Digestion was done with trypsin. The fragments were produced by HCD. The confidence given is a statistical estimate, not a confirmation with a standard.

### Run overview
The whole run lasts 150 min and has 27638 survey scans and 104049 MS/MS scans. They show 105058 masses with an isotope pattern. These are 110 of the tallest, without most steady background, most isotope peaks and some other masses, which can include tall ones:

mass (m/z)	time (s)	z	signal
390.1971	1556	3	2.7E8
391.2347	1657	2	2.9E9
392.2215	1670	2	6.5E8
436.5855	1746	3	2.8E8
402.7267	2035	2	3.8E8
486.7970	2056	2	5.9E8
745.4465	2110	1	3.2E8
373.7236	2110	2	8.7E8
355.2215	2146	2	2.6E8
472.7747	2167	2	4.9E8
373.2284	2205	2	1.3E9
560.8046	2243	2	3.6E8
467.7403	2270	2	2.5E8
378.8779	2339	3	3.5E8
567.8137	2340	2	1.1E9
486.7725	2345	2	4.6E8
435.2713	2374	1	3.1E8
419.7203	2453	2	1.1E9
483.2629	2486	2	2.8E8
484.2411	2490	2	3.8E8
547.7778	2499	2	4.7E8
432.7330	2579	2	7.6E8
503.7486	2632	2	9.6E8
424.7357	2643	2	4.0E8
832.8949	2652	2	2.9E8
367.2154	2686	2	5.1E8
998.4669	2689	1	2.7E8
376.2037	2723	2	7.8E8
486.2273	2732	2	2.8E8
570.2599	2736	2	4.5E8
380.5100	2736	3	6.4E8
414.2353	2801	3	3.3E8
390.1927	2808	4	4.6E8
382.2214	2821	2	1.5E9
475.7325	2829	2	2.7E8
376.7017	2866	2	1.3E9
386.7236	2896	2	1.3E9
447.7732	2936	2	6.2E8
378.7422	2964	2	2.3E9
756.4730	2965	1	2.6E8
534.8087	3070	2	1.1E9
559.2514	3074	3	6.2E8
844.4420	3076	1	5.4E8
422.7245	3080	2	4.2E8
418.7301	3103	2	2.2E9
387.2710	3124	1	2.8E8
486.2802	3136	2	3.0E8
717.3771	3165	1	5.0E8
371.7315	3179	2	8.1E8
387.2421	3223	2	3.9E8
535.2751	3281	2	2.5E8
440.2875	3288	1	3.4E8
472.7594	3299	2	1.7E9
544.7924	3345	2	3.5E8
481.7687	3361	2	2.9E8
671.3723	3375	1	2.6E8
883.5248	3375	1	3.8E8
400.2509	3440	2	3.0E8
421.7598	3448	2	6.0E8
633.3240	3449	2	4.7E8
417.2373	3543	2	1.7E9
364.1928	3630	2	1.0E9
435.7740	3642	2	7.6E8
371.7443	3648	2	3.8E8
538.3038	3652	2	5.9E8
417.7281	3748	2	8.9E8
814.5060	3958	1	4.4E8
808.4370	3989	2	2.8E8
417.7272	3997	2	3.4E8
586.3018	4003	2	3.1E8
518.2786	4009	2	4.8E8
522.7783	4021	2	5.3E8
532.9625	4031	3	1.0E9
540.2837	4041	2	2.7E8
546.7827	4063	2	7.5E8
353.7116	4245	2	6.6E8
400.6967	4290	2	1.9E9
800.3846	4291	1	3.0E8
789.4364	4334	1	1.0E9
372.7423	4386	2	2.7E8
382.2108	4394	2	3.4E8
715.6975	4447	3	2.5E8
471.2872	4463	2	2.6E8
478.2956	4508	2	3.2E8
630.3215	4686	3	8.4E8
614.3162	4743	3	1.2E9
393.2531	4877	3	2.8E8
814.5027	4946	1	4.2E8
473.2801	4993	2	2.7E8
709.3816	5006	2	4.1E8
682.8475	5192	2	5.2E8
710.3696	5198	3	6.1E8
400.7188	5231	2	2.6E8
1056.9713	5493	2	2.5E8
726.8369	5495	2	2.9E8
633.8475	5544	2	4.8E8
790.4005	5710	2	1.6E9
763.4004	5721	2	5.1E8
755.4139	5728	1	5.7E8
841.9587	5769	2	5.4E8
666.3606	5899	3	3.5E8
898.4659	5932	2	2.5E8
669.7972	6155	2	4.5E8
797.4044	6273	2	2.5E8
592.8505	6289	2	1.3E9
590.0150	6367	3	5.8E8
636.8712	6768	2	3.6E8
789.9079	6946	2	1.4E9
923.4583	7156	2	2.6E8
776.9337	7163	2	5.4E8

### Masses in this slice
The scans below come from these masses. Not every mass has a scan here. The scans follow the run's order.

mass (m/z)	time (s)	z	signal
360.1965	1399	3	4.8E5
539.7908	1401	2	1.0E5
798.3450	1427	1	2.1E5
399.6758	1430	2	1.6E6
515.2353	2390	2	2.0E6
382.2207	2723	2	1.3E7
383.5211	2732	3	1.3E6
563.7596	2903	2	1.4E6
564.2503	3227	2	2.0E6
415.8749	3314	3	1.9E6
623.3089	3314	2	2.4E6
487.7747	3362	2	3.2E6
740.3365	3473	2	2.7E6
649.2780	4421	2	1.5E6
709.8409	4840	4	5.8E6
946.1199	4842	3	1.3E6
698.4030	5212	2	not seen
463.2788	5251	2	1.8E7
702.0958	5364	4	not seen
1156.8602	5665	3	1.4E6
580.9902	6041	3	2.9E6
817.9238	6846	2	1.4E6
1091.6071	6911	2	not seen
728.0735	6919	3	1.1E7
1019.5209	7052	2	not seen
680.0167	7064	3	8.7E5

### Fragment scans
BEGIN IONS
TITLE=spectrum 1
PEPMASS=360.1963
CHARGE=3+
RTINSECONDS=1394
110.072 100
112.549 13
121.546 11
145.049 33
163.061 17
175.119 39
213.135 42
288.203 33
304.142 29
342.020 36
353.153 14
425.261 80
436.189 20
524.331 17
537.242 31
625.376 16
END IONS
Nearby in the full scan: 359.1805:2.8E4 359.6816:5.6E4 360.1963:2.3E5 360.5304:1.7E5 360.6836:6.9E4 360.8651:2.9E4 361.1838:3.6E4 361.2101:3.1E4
Best hit: HGTGTTVHIR [0.99]
Fragment assignments:
immonium H: 110.072
y1+: 175.119
y3++: 213.135
y2+: 288.203
b4+: 353.153
y3+: 425.261
b5-H2O+: 436.189
y4+: 524.331
b6-H2O+: 537.242
y5+: 625.376

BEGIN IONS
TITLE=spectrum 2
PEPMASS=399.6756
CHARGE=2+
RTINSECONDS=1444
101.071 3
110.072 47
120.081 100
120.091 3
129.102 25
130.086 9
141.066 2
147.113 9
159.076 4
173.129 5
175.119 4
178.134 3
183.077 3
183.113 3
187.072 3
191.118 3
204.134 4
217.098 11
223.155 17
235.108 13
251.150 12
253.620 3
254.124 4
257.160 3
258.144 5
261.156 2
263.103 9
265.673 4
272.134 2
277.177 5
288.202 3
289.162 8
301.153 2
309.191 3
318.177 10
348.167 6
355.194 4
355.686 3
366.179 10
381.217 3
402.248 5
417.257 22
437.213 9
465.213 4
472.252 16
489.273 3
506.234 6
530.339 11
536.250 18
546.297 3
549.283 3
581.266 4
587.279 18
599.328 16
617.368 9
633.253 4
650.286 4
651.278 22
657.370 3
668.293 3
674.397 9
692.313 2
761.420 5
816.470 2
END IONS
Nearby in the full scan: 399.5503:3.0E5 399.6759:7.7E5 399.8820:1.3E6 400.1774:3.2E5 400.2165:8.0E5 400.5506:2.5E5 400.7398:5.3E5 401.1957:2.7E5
Best hit: FDAM[Oxidation]GNK [0.99]
Fragment assignments:
immonium F: 120.081
y1-H2O+: 129.102
y1-NH3+: 130.086
y1+: 147.113
a2+: 235.108
y2+: 261.156
b2+: 263.103
y3-NH3+: 301.153
y3+: 318.177
y4+: 465.213
y5-CH4SO+: 472.252
y5+: 536.250
y6-CH4SO+: 587.279
y6+: 651.278
Probably co-isolated: HIDASGSINRK/3 at m/z 399.88, with b2+ 251.150, b3+ 366.179, y3+ 417.257, b4+ 437.213, y4+ 530.339, b6+ 581.266, y6+ 674.397

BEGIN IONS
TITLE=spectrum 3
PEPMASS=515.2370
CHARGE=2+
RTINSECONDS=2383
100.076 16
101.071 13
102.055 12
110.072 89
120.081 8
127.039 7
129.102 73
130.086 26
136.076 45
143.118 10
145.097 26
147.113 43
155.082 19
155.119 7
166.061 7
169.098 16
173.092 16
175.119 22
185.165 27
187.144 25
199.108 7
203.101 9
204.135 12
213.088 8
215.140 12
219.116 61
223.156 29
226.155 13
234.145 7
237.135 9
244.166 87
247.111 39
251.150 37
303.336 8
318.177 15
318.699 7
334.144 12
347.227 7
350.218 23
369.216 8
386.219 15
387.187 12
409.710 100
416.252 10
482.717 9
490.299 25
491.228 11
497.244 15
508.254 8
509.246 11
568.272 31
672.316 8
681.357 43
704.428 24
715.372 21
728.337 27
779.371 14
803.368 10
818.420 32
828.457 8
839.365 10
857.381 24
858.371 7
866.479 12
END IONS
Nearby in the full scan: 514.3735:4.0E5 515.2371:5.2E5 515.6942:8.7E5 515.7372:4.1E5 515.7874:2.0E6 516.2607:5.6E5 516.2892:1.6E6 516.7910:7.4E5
Best hit: ATEGYW[Trp->Kynurenin]NGK [0.90]
Fragment assignments:
immonium E: 102.055
y1-H2O+: 129.102
y1-NH3+: 130.086
immonium Y: 136.076
a2+: 145.097
y1+: 147.113
b2-H2O+: 155.082
b2+: 173.092
y2+: 204.135
y3+: 318.177
y4-NH3+: 491.228
y4+: 508.254
y6+: 728.337
y7-H2O+: 839.365
y7+: 857.381

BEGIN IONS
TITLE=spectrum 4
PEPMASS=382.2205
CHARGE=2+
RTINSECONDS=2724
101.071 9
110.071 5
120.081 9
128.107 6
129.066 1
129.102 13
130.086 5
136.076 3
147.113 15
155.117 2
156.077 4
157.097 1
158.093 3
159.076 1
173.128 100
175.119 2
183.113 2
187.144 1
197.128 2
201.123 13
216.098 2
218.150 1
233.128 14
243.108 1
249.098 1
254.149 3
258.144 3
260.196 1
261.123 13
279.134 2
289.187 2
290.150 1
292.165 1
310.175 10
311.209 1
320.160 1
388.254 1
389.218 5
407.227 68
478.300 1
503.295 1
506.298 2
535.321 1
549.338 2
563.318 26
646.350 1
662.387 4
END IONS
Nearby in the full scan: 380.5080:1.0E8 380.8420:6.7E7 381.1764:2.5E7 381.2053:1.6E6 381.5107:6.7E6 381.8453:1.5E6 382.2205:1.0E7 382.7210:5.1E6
Best hit: TVGVPYK [0.99]
Fragment assignments:
y1-H2O+: 129.102
y1-NH3+: 130.086
immonium Y: 136.076
y1+: 147.113
VG internal: 157.097
a2+: 173.128
b2-H2O+: 183.113
VP internal: 197.128
b2+: 201.123
PY-CO internal: 233.128
GVP internal: 254.149
b3+: 258.144
PY internal: 261.123
y2-H2O+: 292.165
y2+: 310.175
y3-H2O+: 389.218
y3+: 407.227
y4+: 506.298
y5+: 563.318
y6+: 662.387

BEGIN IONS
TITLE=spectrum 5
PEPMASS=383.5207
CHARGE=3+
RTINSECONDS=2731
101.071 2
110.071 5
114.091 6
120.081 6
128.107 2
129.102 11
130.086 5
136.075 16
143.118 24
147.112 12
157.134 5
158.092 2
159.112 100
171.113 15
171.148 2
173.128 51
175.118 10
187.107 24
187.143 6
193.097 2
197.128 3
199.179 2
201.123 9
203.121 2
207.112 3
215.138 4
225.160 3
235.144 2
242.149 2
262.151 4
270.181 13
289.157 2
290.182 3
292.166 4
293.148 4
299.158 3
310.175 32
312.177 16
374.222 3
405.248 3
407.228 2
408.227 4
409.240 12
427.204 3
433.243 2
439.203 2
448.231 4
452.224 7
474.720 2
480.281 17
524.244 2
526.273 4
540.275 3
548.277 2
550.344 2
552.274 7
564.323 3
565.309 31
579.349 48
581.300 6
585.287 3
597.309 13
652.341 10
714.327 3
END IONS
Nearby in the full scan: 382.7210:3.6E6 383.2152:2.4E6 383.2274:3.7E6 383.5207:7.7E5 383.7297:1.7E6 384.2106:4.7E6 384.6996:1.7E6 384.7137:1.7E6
Best hit: SLAYEHIC[Carbamidomethyl]R [0.99]
Fragment assignments:
immonium H: 110.071
immonium Y: 136.075
y1-NH3+: 158.092
a2+: 173.128
y1+: 175.118
b2+: 201.123
y4++: 293.148
y6++: 439.203
y3+: 448.231
y7++: 474.720
y4+: 585.287
y5+: 714.327

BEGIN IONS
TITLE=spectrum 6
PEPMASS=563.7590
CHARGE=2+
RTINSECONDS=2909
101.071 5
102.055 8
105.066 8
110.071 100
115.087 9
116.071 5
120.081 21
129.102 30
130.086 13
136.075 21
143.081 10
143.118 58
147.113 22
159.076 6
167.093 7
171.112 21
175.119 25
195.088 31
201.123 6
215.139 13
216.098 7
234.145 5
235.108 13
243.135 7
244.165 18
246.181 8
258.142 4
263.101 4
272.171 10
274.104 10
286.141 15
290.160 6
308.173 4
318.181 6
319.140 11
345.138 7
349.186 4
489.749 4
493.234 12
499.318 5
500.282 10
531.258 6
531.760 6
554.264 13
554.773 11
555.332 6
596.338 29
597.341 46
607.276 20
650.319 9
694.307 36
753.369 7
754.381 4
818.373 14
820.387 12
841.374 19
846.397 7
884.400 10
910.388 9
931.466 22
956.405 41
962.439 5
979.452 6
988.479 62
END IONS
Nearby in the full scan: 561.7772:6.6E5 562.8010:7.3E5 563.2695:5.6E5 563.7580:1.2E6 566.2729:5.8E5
Best hit: GIDFSNGSSSR [0.99]
Fragment assignments:
immonium F: 120.081
a2+: 143.118
b2+: 171.112
y1+: 175.119
a3+: 258.142
b3+: 286.141
y3+: 349.186
y5+: 493.234
y6+: 607.276
y7+: 694.307
y8+: 841.374
y9+: 956.405

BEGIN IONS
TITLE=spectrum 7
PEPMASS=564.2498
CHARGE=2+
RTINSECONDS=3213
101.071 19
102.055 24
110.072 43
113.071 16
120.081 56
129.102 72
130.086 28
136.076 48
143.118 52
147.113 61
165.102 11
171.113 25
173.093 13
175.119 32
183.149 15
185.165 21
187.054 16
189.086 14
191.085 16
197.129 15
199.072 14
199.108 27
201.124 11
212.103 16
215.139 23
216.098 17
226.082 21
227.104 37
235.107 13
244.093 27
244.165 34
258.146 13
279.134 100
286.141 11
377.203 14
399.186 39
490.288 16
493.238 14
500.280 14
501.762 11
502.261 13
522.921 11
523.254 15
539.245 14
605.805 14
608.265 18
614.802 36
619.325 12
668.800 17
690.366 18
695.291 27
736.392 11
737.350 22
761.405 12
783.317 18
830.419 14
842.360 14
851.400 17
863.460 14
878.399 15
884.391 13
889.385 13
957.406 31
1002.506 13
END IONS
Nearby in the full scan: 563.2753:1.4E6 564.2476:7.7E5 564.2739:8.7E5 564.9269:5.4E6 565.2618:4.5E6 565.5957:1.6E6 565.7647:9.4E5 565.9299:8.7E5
Compared with scan 6, this peptide measures about 0.98 Da heavier. The peaks in common include scan 6's b2+, b3+, y1+ and y5+. Moved by the same mass: that scan's y6+ to 608.265, y7+ to 695.291, y8+ to 842.360, y9+ to 957.406.
Best hit: GIDFSN[Deamidated]GSSSR [0.80]; or another sequence or form [0.20]
Fragment assignments:
immonium F: 120.081
a2+: 143.118
b2+: 171.113
y1+: 175.119
a3+: 258.146
b3+: 286.141
y5+: 493.238
y6+: 608.265
y7+: 695.291
y8+: 842.360
y9+: 957.406

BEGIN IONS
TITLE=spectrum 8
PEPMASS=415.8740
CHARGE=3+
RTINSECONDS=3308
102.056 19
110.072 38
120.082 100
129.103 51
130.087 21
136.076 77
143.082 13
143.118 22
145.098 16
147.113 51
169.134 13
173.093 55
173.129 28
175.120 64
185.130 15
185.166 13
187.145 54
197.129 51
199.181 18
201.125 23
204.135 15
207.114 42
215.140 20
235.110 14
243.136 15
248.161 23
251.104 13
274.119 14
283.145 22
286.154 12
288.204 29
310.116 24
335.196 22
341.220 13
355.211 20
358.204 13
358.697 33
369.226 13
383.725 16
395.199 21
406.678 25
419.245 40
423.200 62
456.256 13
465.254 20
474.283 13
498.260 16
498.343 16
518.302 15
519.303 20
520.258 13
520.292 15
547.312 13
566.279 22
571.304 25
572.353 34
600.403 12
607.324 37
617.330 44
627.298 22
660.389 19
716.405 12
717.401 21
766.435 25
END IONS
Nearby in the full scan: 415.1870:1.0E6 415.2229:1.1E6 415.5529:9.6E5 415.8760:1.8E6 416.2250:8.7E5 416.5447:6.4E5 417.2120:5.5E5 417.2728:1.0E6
Best hit: DHGLPVEYSTK [0.99]
Fragment assignments:
immonium E: 102.056
immonium H: 110.072
y1-H2O+: 129.103
y1-NH3+: 130.087
immonium Y: 136.076
y1+: 147.113
y2+: 248.161
b3+: 310.116
y3+: 335.196
b4+: 423.200
y4+: 498.260
b5+: 520.258
y5+: 627.298

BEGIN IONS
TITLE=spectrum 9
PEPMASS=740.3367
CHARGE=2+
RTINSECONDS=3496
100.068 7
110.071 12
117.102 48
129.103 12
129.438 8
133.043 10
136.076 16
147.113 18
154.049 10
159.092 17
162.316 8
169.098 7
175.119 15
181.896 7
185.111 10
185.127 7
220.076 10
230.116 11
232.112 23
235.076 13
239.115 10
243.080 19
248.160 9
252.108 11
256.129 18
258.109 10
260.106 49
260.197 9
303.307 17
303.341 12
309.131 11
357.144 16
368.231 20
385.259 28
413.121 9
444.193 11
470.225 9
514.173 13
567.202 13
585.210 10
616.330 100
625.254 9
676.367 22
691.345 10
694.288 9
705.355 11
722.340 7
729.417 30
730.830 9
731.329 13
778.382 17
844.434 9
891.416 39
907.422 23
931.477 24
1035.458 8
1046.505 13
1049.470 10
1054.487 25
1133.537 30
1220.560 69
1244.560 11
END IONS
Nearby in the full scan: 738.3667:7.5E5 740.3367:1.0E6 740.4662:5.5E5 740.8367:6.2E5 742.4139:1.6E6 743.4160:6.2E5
Best hit: VC[Carbamidomethyl]SSDSDLPGSDIK [0.99]
Fragment assignments:
y1-H2O+: 129.103
immonium C(cam): 133.043
y1+: 147.113
a2+: 232.112
b2+: 260.106
y2+: 260.197
PGSD internal: 357.144
PGSDI internal: 470.225
y6+: 616.330
y7+: 729.417
parent-H2O++: 731.329
y8+: 844.434
y9+: 931.477
y10+: 1046.505
y11+: 1133.537
y12+: 1220.560

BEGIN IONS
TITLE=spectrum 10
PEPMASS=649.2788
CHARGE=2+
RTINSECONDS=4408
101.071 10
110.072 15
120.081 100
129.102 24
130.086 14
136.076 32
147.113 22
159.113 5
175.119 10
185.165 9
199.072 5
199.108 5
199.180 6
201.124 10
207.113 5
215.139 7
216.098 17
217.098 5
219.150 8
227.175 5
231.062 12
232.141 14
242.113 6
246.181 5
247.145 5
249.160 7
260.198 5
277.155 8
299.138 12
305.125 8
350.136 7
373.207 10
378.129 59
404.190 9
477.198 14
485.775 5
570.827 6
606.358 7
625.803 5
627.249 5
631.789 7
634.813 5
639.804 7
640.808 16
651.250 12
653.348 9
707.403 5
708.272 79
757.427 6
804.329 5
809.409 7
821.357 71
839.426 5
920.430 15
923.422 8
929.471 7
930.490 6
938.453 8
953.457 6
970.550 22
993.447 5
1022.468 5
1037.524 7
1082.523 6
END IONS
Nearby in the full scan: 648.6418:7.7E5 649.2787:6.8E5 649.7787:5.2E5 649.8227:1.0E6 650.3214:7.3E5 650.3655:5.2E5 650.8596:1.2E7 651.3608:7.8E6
Best hit: DDFVIGGC[Carbamidomethyl]SDGR [0.99]
Fragment assignments:
immonium F: 120.081
y1+: 175.119
FV-CO internal: 219.150
b2+: 231.062
y2+: 232.141
FV internal: 247.145
a3+: 350.136
b3+: 378.129
b4+: 477.198
y6+: 651.250
y7+: 708.272
y8-NH3+: 804.329
y8+: 821.357
y9+: 920.430

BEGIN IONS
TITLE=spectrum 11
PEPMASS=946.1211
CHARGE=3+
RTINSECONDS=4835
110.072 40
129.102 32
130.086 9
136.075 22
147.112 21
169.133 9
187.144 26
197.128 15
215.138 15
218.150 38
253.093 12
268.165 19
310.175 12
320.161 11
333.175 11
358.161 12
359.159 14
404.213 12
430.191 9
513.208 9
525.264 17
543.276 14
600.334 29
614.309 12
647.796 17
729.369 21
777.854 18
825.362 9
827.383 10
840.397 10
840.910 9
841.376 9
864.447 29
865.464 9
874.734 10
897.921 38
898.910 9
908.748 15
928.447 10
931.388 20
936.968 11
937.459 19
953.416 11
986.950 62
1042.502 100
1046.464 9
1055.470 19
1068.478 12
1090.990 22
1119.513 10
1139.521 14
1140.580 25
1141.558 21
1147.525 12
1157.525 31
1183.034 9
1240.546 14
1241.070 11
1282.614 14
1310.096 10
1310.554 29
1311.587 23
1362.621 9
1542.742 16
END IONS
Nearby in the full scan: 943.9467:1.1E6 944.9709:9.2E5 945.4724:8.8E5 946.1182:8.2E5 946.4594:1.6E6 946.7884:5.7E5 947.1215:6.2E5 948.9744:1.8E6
Best hit: ITAADALAHPYSAPYHDPTDEPVADAK [0.99]
Fragment assignments:
immonium H: 110.072
y1-H2O+: 129.102
y1-NH3+: 130.086
immonium Y: 136.075
y1+: 147.112
a2+: 187.144
b2-H2O+: 197.128
b2+: 215.138
y2+: 218.150
HD internal: 253.093
b3-H2O+: 268.165
y3+: 333.175
y4+: 404.213
PYHD internal: 513.208
b6-H2O+: 525.264
b6+: 543.276
y6+: 600.334
y12++: 647.796
y7+: 729.369
y14++: 777.854
y8-NH3+: 827.383
b16++: 840.397
b9+: 864.447
y25+++: 874.734
b17++: 897.921
b18-H2O++: 937.459
y18++: 986.950
y10+: 1042.502
y19-H2O++: 1046.464
y19++: 1055.470
y20++: 1090.990
y11-H2O+: 1139.521
y21++: 1147.525
y11+: 1157.525
y22++: 1183.034
y23++: 1240.546
b13+: 1282.614
b25++: 1310.096
y25++: 1311.587
b15+: 1542.742

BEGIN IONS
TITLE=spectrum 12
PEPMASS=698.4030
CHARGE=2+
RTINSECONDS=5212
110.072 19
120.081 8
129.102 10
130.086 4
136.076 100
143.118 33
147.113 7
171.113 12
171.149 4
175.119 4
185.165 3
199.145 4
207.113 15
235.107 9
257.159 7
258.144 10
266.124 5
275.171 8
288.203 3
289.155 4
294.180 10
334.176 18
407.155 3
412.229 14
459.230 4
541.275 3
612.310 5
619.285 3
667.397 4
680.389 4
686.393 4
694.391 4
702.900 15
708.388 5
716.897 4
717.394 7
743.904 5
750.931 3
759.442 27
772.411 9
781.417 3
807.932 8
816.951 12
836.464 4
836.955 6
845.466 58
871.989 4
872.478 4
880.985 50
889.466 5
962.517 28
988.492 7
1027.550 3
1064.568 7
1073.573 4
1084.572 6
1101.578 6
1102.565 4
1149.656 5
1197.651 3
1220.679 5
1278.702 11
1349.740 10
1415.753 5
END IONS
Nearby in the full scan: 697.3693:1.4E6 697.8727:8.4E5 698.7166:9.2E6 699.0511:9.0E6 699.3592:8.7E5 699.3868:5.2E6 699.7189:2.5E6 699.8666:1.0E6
Best hit: VVIGPNVTIGDGVR [0.60]; or another sequence or form [0.40]
Fragment assignments:
a2+: 171.149
y1+: 175.119
b2+: 199.145
y2-NH3+: 257.159
y7+: 717.394
y10+: 1027.550
y11+: 1084.572
y12+: 1197.651
y13-H2O+: 1278.702

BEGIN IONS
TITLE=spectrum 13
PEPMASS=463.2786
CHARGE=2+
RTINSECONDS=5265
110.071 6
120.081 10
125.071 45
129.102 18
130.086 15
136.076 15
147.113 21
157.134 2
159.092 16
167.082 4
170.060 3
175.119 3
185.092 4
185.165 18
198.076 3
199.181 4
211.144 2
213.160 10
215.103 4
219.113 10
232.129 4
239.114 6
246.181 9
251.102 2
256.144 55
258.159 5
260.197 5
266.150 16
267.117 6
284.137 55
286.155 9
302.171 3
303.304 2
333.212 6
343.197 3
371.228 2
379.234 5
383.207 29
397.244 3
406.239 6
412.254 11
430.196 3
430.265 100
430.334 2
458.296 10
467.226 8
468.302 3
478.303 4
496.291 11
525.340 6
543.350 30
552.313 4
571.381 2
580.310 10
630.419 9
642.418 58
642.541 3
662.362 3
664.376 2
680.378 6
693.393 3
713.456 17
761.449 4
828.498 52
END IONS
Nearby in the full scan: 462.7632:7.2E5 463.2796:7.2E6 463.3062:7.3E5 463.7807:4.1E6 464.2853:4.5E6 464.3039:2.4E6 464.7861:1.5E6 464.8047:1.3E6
Best hit: PWVLPSVK [0.99]
Fragment assignments:
y1-H2O+: 129.102
y1-NH3+: 130.086
y1+: 147.113
immonium W: 159.092
PS-H2O internal: 167.082
PS internal: 185.092
VL-CO internal: 185.165
LP internal: 211.144
VL internal: 213.160
y2+: 246.181
a2+: 256.144
WV-CO internal: 258.159
b2+: 284.137
WV internal: 286.155
y3+: 333.212
b3+: 383.207
VLPS internal: 397.244
y7-NH3++: 406.239
y4-H2O+: 412.254
y4+: 430.265
b4+: 496.291
y5-H2O+: 525.340
y5+: 543.350
y6+: 642.418
b6-H2O+: 662.362
b6+: 680.378
y7+: 828.498

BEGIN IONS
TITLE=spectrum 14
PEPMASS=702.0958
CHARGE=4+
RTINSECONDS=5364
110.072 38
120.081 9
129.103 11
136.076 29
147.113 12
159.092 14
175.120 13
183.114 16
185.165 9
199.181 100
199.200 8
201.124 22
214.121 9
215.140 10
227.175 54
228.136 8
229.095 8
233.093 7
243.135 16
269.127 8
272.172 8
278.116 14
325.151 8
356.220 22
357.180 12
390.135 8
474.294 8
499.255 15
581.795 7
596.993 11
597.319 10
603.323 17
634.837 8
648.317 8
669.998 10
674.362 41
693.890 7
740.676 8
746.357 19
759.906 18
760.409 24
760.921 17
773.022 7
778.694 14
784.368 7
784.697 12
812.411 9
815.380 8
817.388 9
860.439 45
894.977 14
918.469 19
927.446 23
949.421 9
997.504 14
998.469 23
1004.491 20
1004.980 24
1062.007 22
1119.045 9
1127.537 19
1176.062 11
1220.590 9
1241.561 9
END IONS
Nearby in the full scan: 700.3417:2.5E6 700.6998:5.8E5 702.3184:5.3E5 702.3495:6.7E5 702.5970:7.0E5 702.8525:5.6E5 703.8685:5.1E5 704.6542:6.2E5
Best hit: LLEVNNDGDSTEHITGLHWASINNR [0.99]
Fragment assignments:
immonium H: 110.072
immonium W: 159.092
y1+: 175.120
SI-H2O internal: 183.114
a2+: 199.181
SI internal: 201.124
VN internal: 214.121
IT internal: 215.140
b2+: 227.175
IN internal: 228.136
NN internal: 229.095
LE internal: 243.135
b3+: 356.220
y8++: 499.255
y5+: 603.323
y11++: 634.837
y18+++: 669.998
y6+: 674.362
y20+++: 746.357
y13++: 759.906
y13++ iso1: 760.409
y21+++: 784.368
y21+++ iso1: 784.697
y22+++: 817.388
y7+: 860.439
y16++: 918.469
y8+: 997.504
y18++: 1004.491
y19++: 1062.007
y21++: 1176.062

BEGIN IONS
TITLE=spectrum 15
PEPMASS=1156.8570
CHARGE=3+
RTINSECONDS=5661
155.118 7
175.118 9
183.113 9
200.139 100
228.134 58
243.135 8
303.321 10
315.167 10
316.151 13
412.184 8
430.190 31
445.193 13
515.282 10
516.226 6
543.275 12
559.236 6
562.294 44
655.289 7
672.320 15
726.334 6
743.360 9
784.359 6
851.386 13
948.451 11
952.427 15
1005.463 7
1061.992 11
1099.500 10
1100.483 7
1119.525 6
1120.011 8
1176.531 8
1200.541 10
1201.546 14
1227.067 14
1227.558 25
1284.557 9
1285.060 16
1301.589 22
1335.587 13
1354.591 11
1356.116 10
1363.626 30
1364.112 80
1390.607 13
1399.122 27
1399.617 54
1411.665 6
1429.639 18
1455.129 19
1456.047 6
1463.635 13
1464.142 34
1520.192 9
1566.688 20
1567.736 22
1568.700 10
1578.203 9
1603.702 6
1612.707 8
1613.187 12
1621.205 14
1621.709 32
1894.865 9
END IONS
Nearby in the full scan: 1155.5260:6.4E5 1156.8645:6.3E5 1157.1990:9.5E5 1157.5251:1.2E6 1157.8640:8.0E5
Best hit: NISDLEAGTDTNDIDNTIHQTTFTSSDGTTQR [0.99]
Fragment assignments:
y1+: 175.118
a2+: 200.139
b2+: 228.134
LE internal: 243.135
b3+: 315.167
ISD internal: 316.151
b4-H2O+: 412.184
b4+: 430.190
SDLE internal: 445.193
a5+: 515.282
b5+: 543.275
y5+: 562.294
b6-NH3+: 655.289
b6+: 672.320
b7-NH3+: 726.334
b7+: 743.360
y8+: 851.386
y9+: 952.427
y18++: 1005.463
y19++: 1061.992
y10+: 1099.500
b11-NH3+: 1100.483
y20++: 1119.525
y21++: 1176.531
y11+: 1200.541
y11+ iso1: 1201.546
y22++: 1227.067
y22++ iso1: 1227.558
y23++: 1284.557
y23++ iso1: 1285.060
y12+: 1301.589
y25-H2O++: 1354.591
y25++: 1363.626
y26-NH3++: 1390.607
y26++: 1399.122
y26++ iso1: 1399.617
y13-H2O+: 1411.665
y13+: 1429.639
y27-NH3++: 1455.129
y27++: 1463.635
y27++ iso1: 1464.142
y28++: 1520.192
y14+: 1566.688
y29-H2O++: 1568.700
y30-NH3++: 1612.707
y30++: 1621.205
y30++ iso1: 1621.709
y17+: 1894.865

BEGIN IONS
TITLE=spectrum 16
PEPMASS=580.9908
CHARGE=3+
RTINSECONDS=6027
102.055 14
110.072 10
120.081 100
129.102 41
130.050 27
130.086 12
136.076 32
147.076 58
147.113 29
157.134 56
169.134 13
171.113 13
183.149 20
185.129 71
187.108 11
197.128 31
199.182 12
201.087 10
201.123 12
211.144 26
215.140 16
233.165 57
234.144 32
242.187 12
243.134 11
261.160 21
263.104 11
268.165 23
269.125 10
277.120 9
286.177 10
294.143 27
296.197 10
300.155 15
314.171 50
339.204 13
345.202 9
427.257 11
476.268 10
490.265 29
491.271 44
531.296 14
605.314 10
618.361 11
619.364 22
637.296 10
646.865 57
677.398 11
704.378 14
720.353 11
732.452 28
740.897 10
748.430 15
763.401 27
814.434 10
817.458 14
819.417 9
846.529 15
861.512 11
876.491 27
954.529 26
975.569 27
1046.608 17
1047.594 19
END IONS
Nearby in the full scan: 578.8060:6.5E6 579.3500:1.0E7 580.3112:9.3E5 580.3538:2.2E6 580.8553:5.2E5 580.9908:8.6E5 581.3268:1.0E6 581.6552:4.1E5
Best hit: IFSTPLQHIVELESK [0.99]
Fragment assignments:
immonium E: 102.055
immonium H: 110.072
immonium F: 120.081
y1-H2O+: 129.102
y1-NH3+: 130.086
y1+: 147.113
a2+: 233.165
y2+: 234.144
b2+: 261.160
PLQ internal: 339.204
y4+: 476.268
y5+: 605.314
y11++: 646.865
y6+: 704.378
y13++: 740.897
y14++: 814.434
y7+: 817.458
y8+: 954.529

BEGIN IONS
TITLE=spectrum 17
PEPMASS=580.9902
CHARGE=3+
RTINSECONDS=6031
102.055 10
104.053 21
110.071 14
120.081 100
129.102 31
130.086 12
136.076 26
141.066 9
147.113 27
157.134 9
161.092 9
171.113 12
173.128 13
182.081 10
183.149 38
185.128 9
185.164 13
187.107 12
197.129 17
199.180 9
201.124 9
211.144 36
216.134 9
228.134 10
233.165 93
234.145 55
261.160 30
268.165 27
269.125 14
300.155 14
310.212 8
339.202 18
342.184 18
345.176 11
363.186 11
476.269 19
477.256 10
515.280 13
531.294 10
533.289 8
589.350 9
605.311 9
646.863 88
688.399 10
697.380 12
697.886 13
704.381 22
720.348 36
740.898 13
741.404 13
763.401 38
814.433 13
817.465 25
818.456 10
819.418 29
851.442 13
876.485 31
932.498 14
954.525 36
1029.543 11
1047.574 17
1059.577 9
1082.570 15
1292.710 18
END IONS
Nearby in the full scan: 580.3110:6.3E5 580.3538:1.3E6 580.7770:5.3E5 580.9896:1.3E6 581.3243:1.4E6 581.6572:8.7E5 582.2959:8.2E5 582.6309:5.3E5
The same precursor as scan 16 and at about the same time. Shared peaks include scan 16's y4+, y5+, y6+, y7+, y8+, y11++, y13++ and y14++.
Best hit: IFSTPLQHIVELESK [0.99]
Fragment assignments:
immonium E: 102.055
immonium H: 110.071
immonium F: 120.081
y1-H2O+: 129.102
y1-NH3+: 130.086
y1+: 147.113
PL-CO internal: 183.149
PL internal: 211.144
y2-H2O+: 216.134
a2+: 233.165
y2+: 234.145
b2+: 261.160
PLQ internal: 339.202
y3-H2O+: 345.176
y3+: 363.186
y4+: 476.269
y9-NH3++: 533.289
y5+: 605.311
y11++: 646.863
y12++: 697.380
y12++ iso1: 697.886
y6+: 704.381
y13++: 740.898
y13++ iso1: 741.404
y14++: 814.433
y7+: 817.465
y8+: 954.525
y9+: 1082.570
y11+: 1292.710

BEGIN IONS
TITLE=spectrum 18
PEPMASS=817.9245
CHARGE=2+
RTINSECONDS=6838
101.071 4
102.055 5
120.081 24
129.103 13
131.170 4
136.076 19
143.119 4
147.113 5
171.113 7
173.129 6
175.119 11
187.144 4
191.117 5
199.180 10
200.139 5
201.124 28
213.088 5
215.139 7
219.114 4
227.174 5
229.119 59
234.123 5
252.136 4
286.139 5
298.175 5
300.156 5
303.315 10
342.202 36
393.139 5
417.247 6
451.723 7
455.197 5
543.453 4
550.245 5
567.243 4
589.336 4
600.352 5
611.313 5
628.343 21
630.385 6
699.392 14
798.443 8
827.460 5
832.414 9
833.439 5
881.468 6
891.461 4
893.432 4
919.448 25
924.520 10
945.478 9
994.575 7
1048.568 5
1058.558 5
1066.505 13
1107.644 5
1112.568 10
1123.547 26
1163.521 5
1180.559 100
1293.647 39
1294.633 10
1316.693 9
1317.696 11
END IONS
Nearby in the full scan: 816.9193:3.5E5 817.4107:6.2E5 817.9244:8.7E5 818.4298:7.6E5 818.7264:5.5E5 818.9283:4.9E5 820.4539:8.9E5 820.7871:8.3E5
Best hit: DLLLGGFSNEATLER [0.99]
Fragment assignments:
immonium E: 102.055
immonium F: 120.081
LG-CO internal: 143.119
LG internal: 171.113
y1+: 175.119
TL-CO internal: 187.144
LL-CO internal: 199.180
a2+: 201.124
TL internal: 215.139
LL internal: 227.174
b2+: 229.119
b3+: 342.202
y3+: 417.247
y5+: 589.336
y7+: 832.414
y8+: 919.448
y9+: 1066.505
y10+: 1123.547
y11-NH3+: 1163.521
y11+: 1180.559
y12+: 1293.647

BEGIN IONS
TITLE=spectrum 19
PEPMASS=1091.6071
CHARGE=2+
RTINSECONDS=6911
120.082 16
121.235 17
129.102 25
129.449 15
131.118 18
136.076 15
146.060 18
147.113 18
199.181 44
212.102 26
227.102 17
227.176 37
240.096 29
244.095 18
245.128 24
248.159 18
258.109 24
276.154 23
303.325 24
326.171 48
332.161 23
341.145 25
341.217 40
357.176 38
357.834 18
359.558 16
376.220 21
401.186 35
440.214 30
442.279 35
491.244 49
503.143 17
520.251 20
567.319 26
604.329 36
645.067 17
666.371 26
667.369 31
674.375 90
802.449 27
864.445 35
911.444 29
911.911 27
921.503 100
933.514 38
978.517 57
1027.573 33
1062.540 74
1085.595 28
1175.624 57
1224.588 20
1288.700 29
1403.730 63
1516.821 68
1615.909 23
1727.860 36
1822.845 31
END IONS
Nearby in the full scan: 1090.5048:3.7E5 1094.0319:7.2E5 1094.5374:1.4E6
Best hit: ILNPEVIDLIEMKPTSIEK [0.99]
Fragment assignments:
y1-H2O+: 129.102
y1+: 147.113
a2+: 199.181
NP internal: 212.102
PE internal: 227.102
b2+: 227.176
y2+: 276.154
PEV internal: 326.171
NPE internal: 341.145
b3+: 341.217
NPEV internal: 440.214
b5+: 567.319
b6+: 666.371
y6+: 674.375
y15-NH3++: 864.445
y16++: 921.503
y8+: 933.514
y17++: 978.517
y9+: 1062.540
y10+: 1175.624
y11+: 1288.700
y12+: 1403.730
y13+: 1516.821
y14+: 1615.909

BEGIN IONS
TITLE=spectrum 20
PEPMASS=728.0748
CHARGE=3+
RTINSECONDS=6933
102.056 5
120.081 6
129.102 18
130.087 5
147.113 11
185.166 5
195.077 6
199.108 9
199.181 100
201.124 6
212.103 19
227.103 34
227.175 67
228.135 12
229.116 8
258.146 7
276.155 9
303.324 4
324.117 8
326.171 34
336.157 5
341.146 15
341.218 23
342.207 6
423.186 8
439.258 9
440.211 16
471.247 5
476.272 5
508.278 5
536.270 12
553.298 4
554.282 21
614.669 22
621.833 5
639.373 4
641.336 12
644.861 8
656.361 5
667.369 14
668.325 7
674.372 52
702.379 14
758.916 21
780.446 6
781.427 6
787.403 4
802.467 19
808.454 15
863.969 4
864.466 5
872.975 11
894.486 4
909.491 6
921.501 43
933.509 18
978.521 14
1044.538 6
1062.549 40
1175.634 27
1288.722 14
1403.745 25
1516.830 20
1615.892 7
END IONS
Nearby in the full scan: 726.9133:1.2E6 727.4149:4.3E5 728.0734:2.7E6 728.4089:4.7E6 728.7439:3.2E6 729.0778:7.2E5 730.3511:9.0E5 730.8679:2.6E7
Same neutral mass as scan 19, in a different charge state and at about the same time. The peaks in common include scan 19's y9+, y10+, y11+, y12+, y13+, y14+, y16++ and y17++.
Best hit: ILNPEVIDLIEMKPTSIEK [0.99]
Fragment assignments:
immonium E: 102.056
y1-H2O+: 129.102
y1-NH3+: 130.087
y1+: 147.113
PT internal: 199.108
a2+: 199.181
SI internal: 201.124
NP internal: 212.103
PE internal: 227.103
b2+: 227.175
LN internal: 228.135
EV internal: 229.116
y2-H2O+: 258.146
y2+: 276.155
PEV internal: 326.171
NPE internal: 341.146
b3+: 341.218
PEVI internal: 439.258
NPEV internal: 440.211
DLIE internal: 471.247
y4+: 476.272
PEVID internal: 554.282
y16+++: 614.669
y11++: 644.861
y6-H2O+: 656.361
PEVIDL internal: 667.369
y6+: 674.372
y12++: 702.379
y13++: 758.916
y7+: 802.467
y14++: 808.454
y15-H2O++: 863.969
y15-NH3++: 864.466
y15++: 872.975
b8+: 894.486
y16++: 921.501
y8+: 933.509
y17++: 978.521
y9-H2O+: 1044.538
y9+: 1062.549
y10+: 1175.634
y11+: 1288.722
y12+: 1403.745
y13+: 1516.830
y14+: 1615.892

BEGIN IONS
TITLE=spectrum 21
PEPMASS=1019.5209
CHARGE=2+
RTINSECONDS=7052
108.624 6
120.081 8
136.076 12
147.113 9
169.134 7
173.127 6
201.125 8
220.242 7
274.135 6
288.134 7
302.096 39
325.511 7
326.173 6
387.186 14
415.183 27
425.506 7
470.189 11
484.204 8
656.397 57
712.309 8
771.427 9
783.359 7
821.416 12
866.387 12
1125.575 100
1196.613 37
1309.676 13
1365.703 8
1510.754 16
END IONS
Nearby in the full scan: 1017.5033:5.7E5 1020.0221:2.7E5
Best hit: ADDLINSLAPEQDPIADLK [0.99]
Fragment assignments:
y1+: 147.113
SL-CO internal: 173.127
SL internal: 201.125
b3+: 302.096
DPI internal: 326.173
a4+: 387.186
b4+: 415.183
PEQD internal: 470.189
y6+: 656.397
b7-NH3+: 712.309
y7+: 771.427
y10+: 1125.575
y11+: 1196.613
y12+: 1309.676
y14+: 1510.754

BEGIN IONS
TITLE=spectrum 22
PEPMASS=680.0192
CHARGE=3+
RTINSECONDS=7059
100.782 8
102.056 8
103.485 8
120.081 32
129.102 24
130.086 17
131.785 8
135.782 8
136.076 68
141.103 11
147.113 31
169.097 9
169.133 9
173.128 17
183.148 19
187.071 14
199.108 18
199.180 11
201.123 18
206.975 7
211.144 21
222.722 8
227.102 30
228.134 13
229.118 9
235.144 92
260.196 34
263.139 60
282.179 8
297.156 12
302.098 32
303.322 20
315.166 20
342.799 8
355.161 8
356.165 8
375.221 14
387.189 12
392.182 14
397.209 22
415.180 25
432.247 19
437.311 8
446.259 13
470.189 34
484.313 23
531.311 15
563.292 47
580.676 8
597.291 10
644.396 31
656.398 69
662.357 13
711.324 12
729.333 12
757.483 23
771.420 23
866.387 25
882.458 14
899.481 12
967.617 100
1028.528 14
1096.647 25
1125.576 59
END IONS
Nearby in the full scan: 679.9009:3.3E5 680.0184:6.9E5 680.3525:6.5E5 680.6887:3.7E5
Same neutral mass as scan 21, in a different charge state and at about the same time. Shared peaks include that scan's b3+, b4+, y1+, y6+, y7+ and y10+.
Best hit: ADDLINSLAPEQDPIADLK [0.99]
Fragment assignments:
immonium E: 102.056
y1-H2O+: 129.102
y1-NH3+: 130.086
y1+: 147.113
b2+: 187.071
y2+: 260.196
LAP internal: 282.179
INS-H2O internal: 297.156
b3+: 302.098
INS internal: 315.166
PEQ internal: 355.161
y3+: 375.221
a4+: 387.189
DPIA internal: 397.209
b4+: 415.180
y4+: 446.259
PEQD internal: 470.189
y10++: 563.292
y6+: 656.398
b7-H2O+: 711.324
b7+: 729.333
y7+: 771.420
y8-NH3+: 882.458
y8+: 899.481
y9+: 1028.528
y10+: 1125.576

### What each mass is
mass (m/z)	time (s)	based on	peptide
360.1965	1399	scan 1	HGTGTTVHIR
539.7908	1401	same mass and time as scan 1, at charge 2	HGTGTTVHIR
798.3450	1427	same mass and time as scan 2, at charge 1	FDAM[Oxidation]GNK
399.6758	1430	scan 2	FDAM[Oxidation]GNK
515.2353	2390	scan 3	ATEGYW[Trp->Kynurenin]NGK
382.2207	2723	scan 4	TVGVPYK
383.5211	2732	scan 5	SLAYEHIC[Carbamidomethyl]R
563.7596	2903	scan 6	GIDFSNGSSSR
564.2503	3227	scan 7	GIDFSN[Deamidated]GSSSR (uncertain)
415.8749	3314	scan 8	DHGLPVEYSTK
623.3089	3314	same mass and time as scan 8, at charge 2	DHGLPVEYSTK
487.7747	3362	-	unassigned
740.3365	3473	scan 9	VC[Carbamidomethyl]SSDSDLPGSDIK
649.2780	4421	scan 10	DDFVIGGC[Carbamidomethyl]SDGR
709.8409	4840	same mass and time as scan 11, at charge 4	ITAADALAHPYSAPYHDPTDEPVADAK
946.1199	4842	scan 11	ITAADALAHPYSAPYHDPTDEPVADAK
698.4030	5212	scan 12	VVIGPNVTIGDGVR (uncertain)
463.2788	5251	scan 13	PWVLPSVK
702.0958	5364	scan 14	LLEVNNDGDSTEHITGLHWASINNR
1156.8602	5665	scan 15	NISDLEAGTDTNDIDNTIHQTTFTSSDGTTQR
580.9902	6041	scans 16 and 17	IFSTPLQHIVELESK
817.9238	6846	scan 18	DLLLGGFSNEATLER
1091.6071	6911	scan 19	ILNPEVIDLIEMKPTSIEK
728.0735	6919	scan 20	ILNPEVIDLIEMKPTSIEK
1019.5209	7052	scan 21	ADDLINSLAPEQDPIADLK
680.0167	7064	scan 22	ADDLINSLAPEQDPIADLK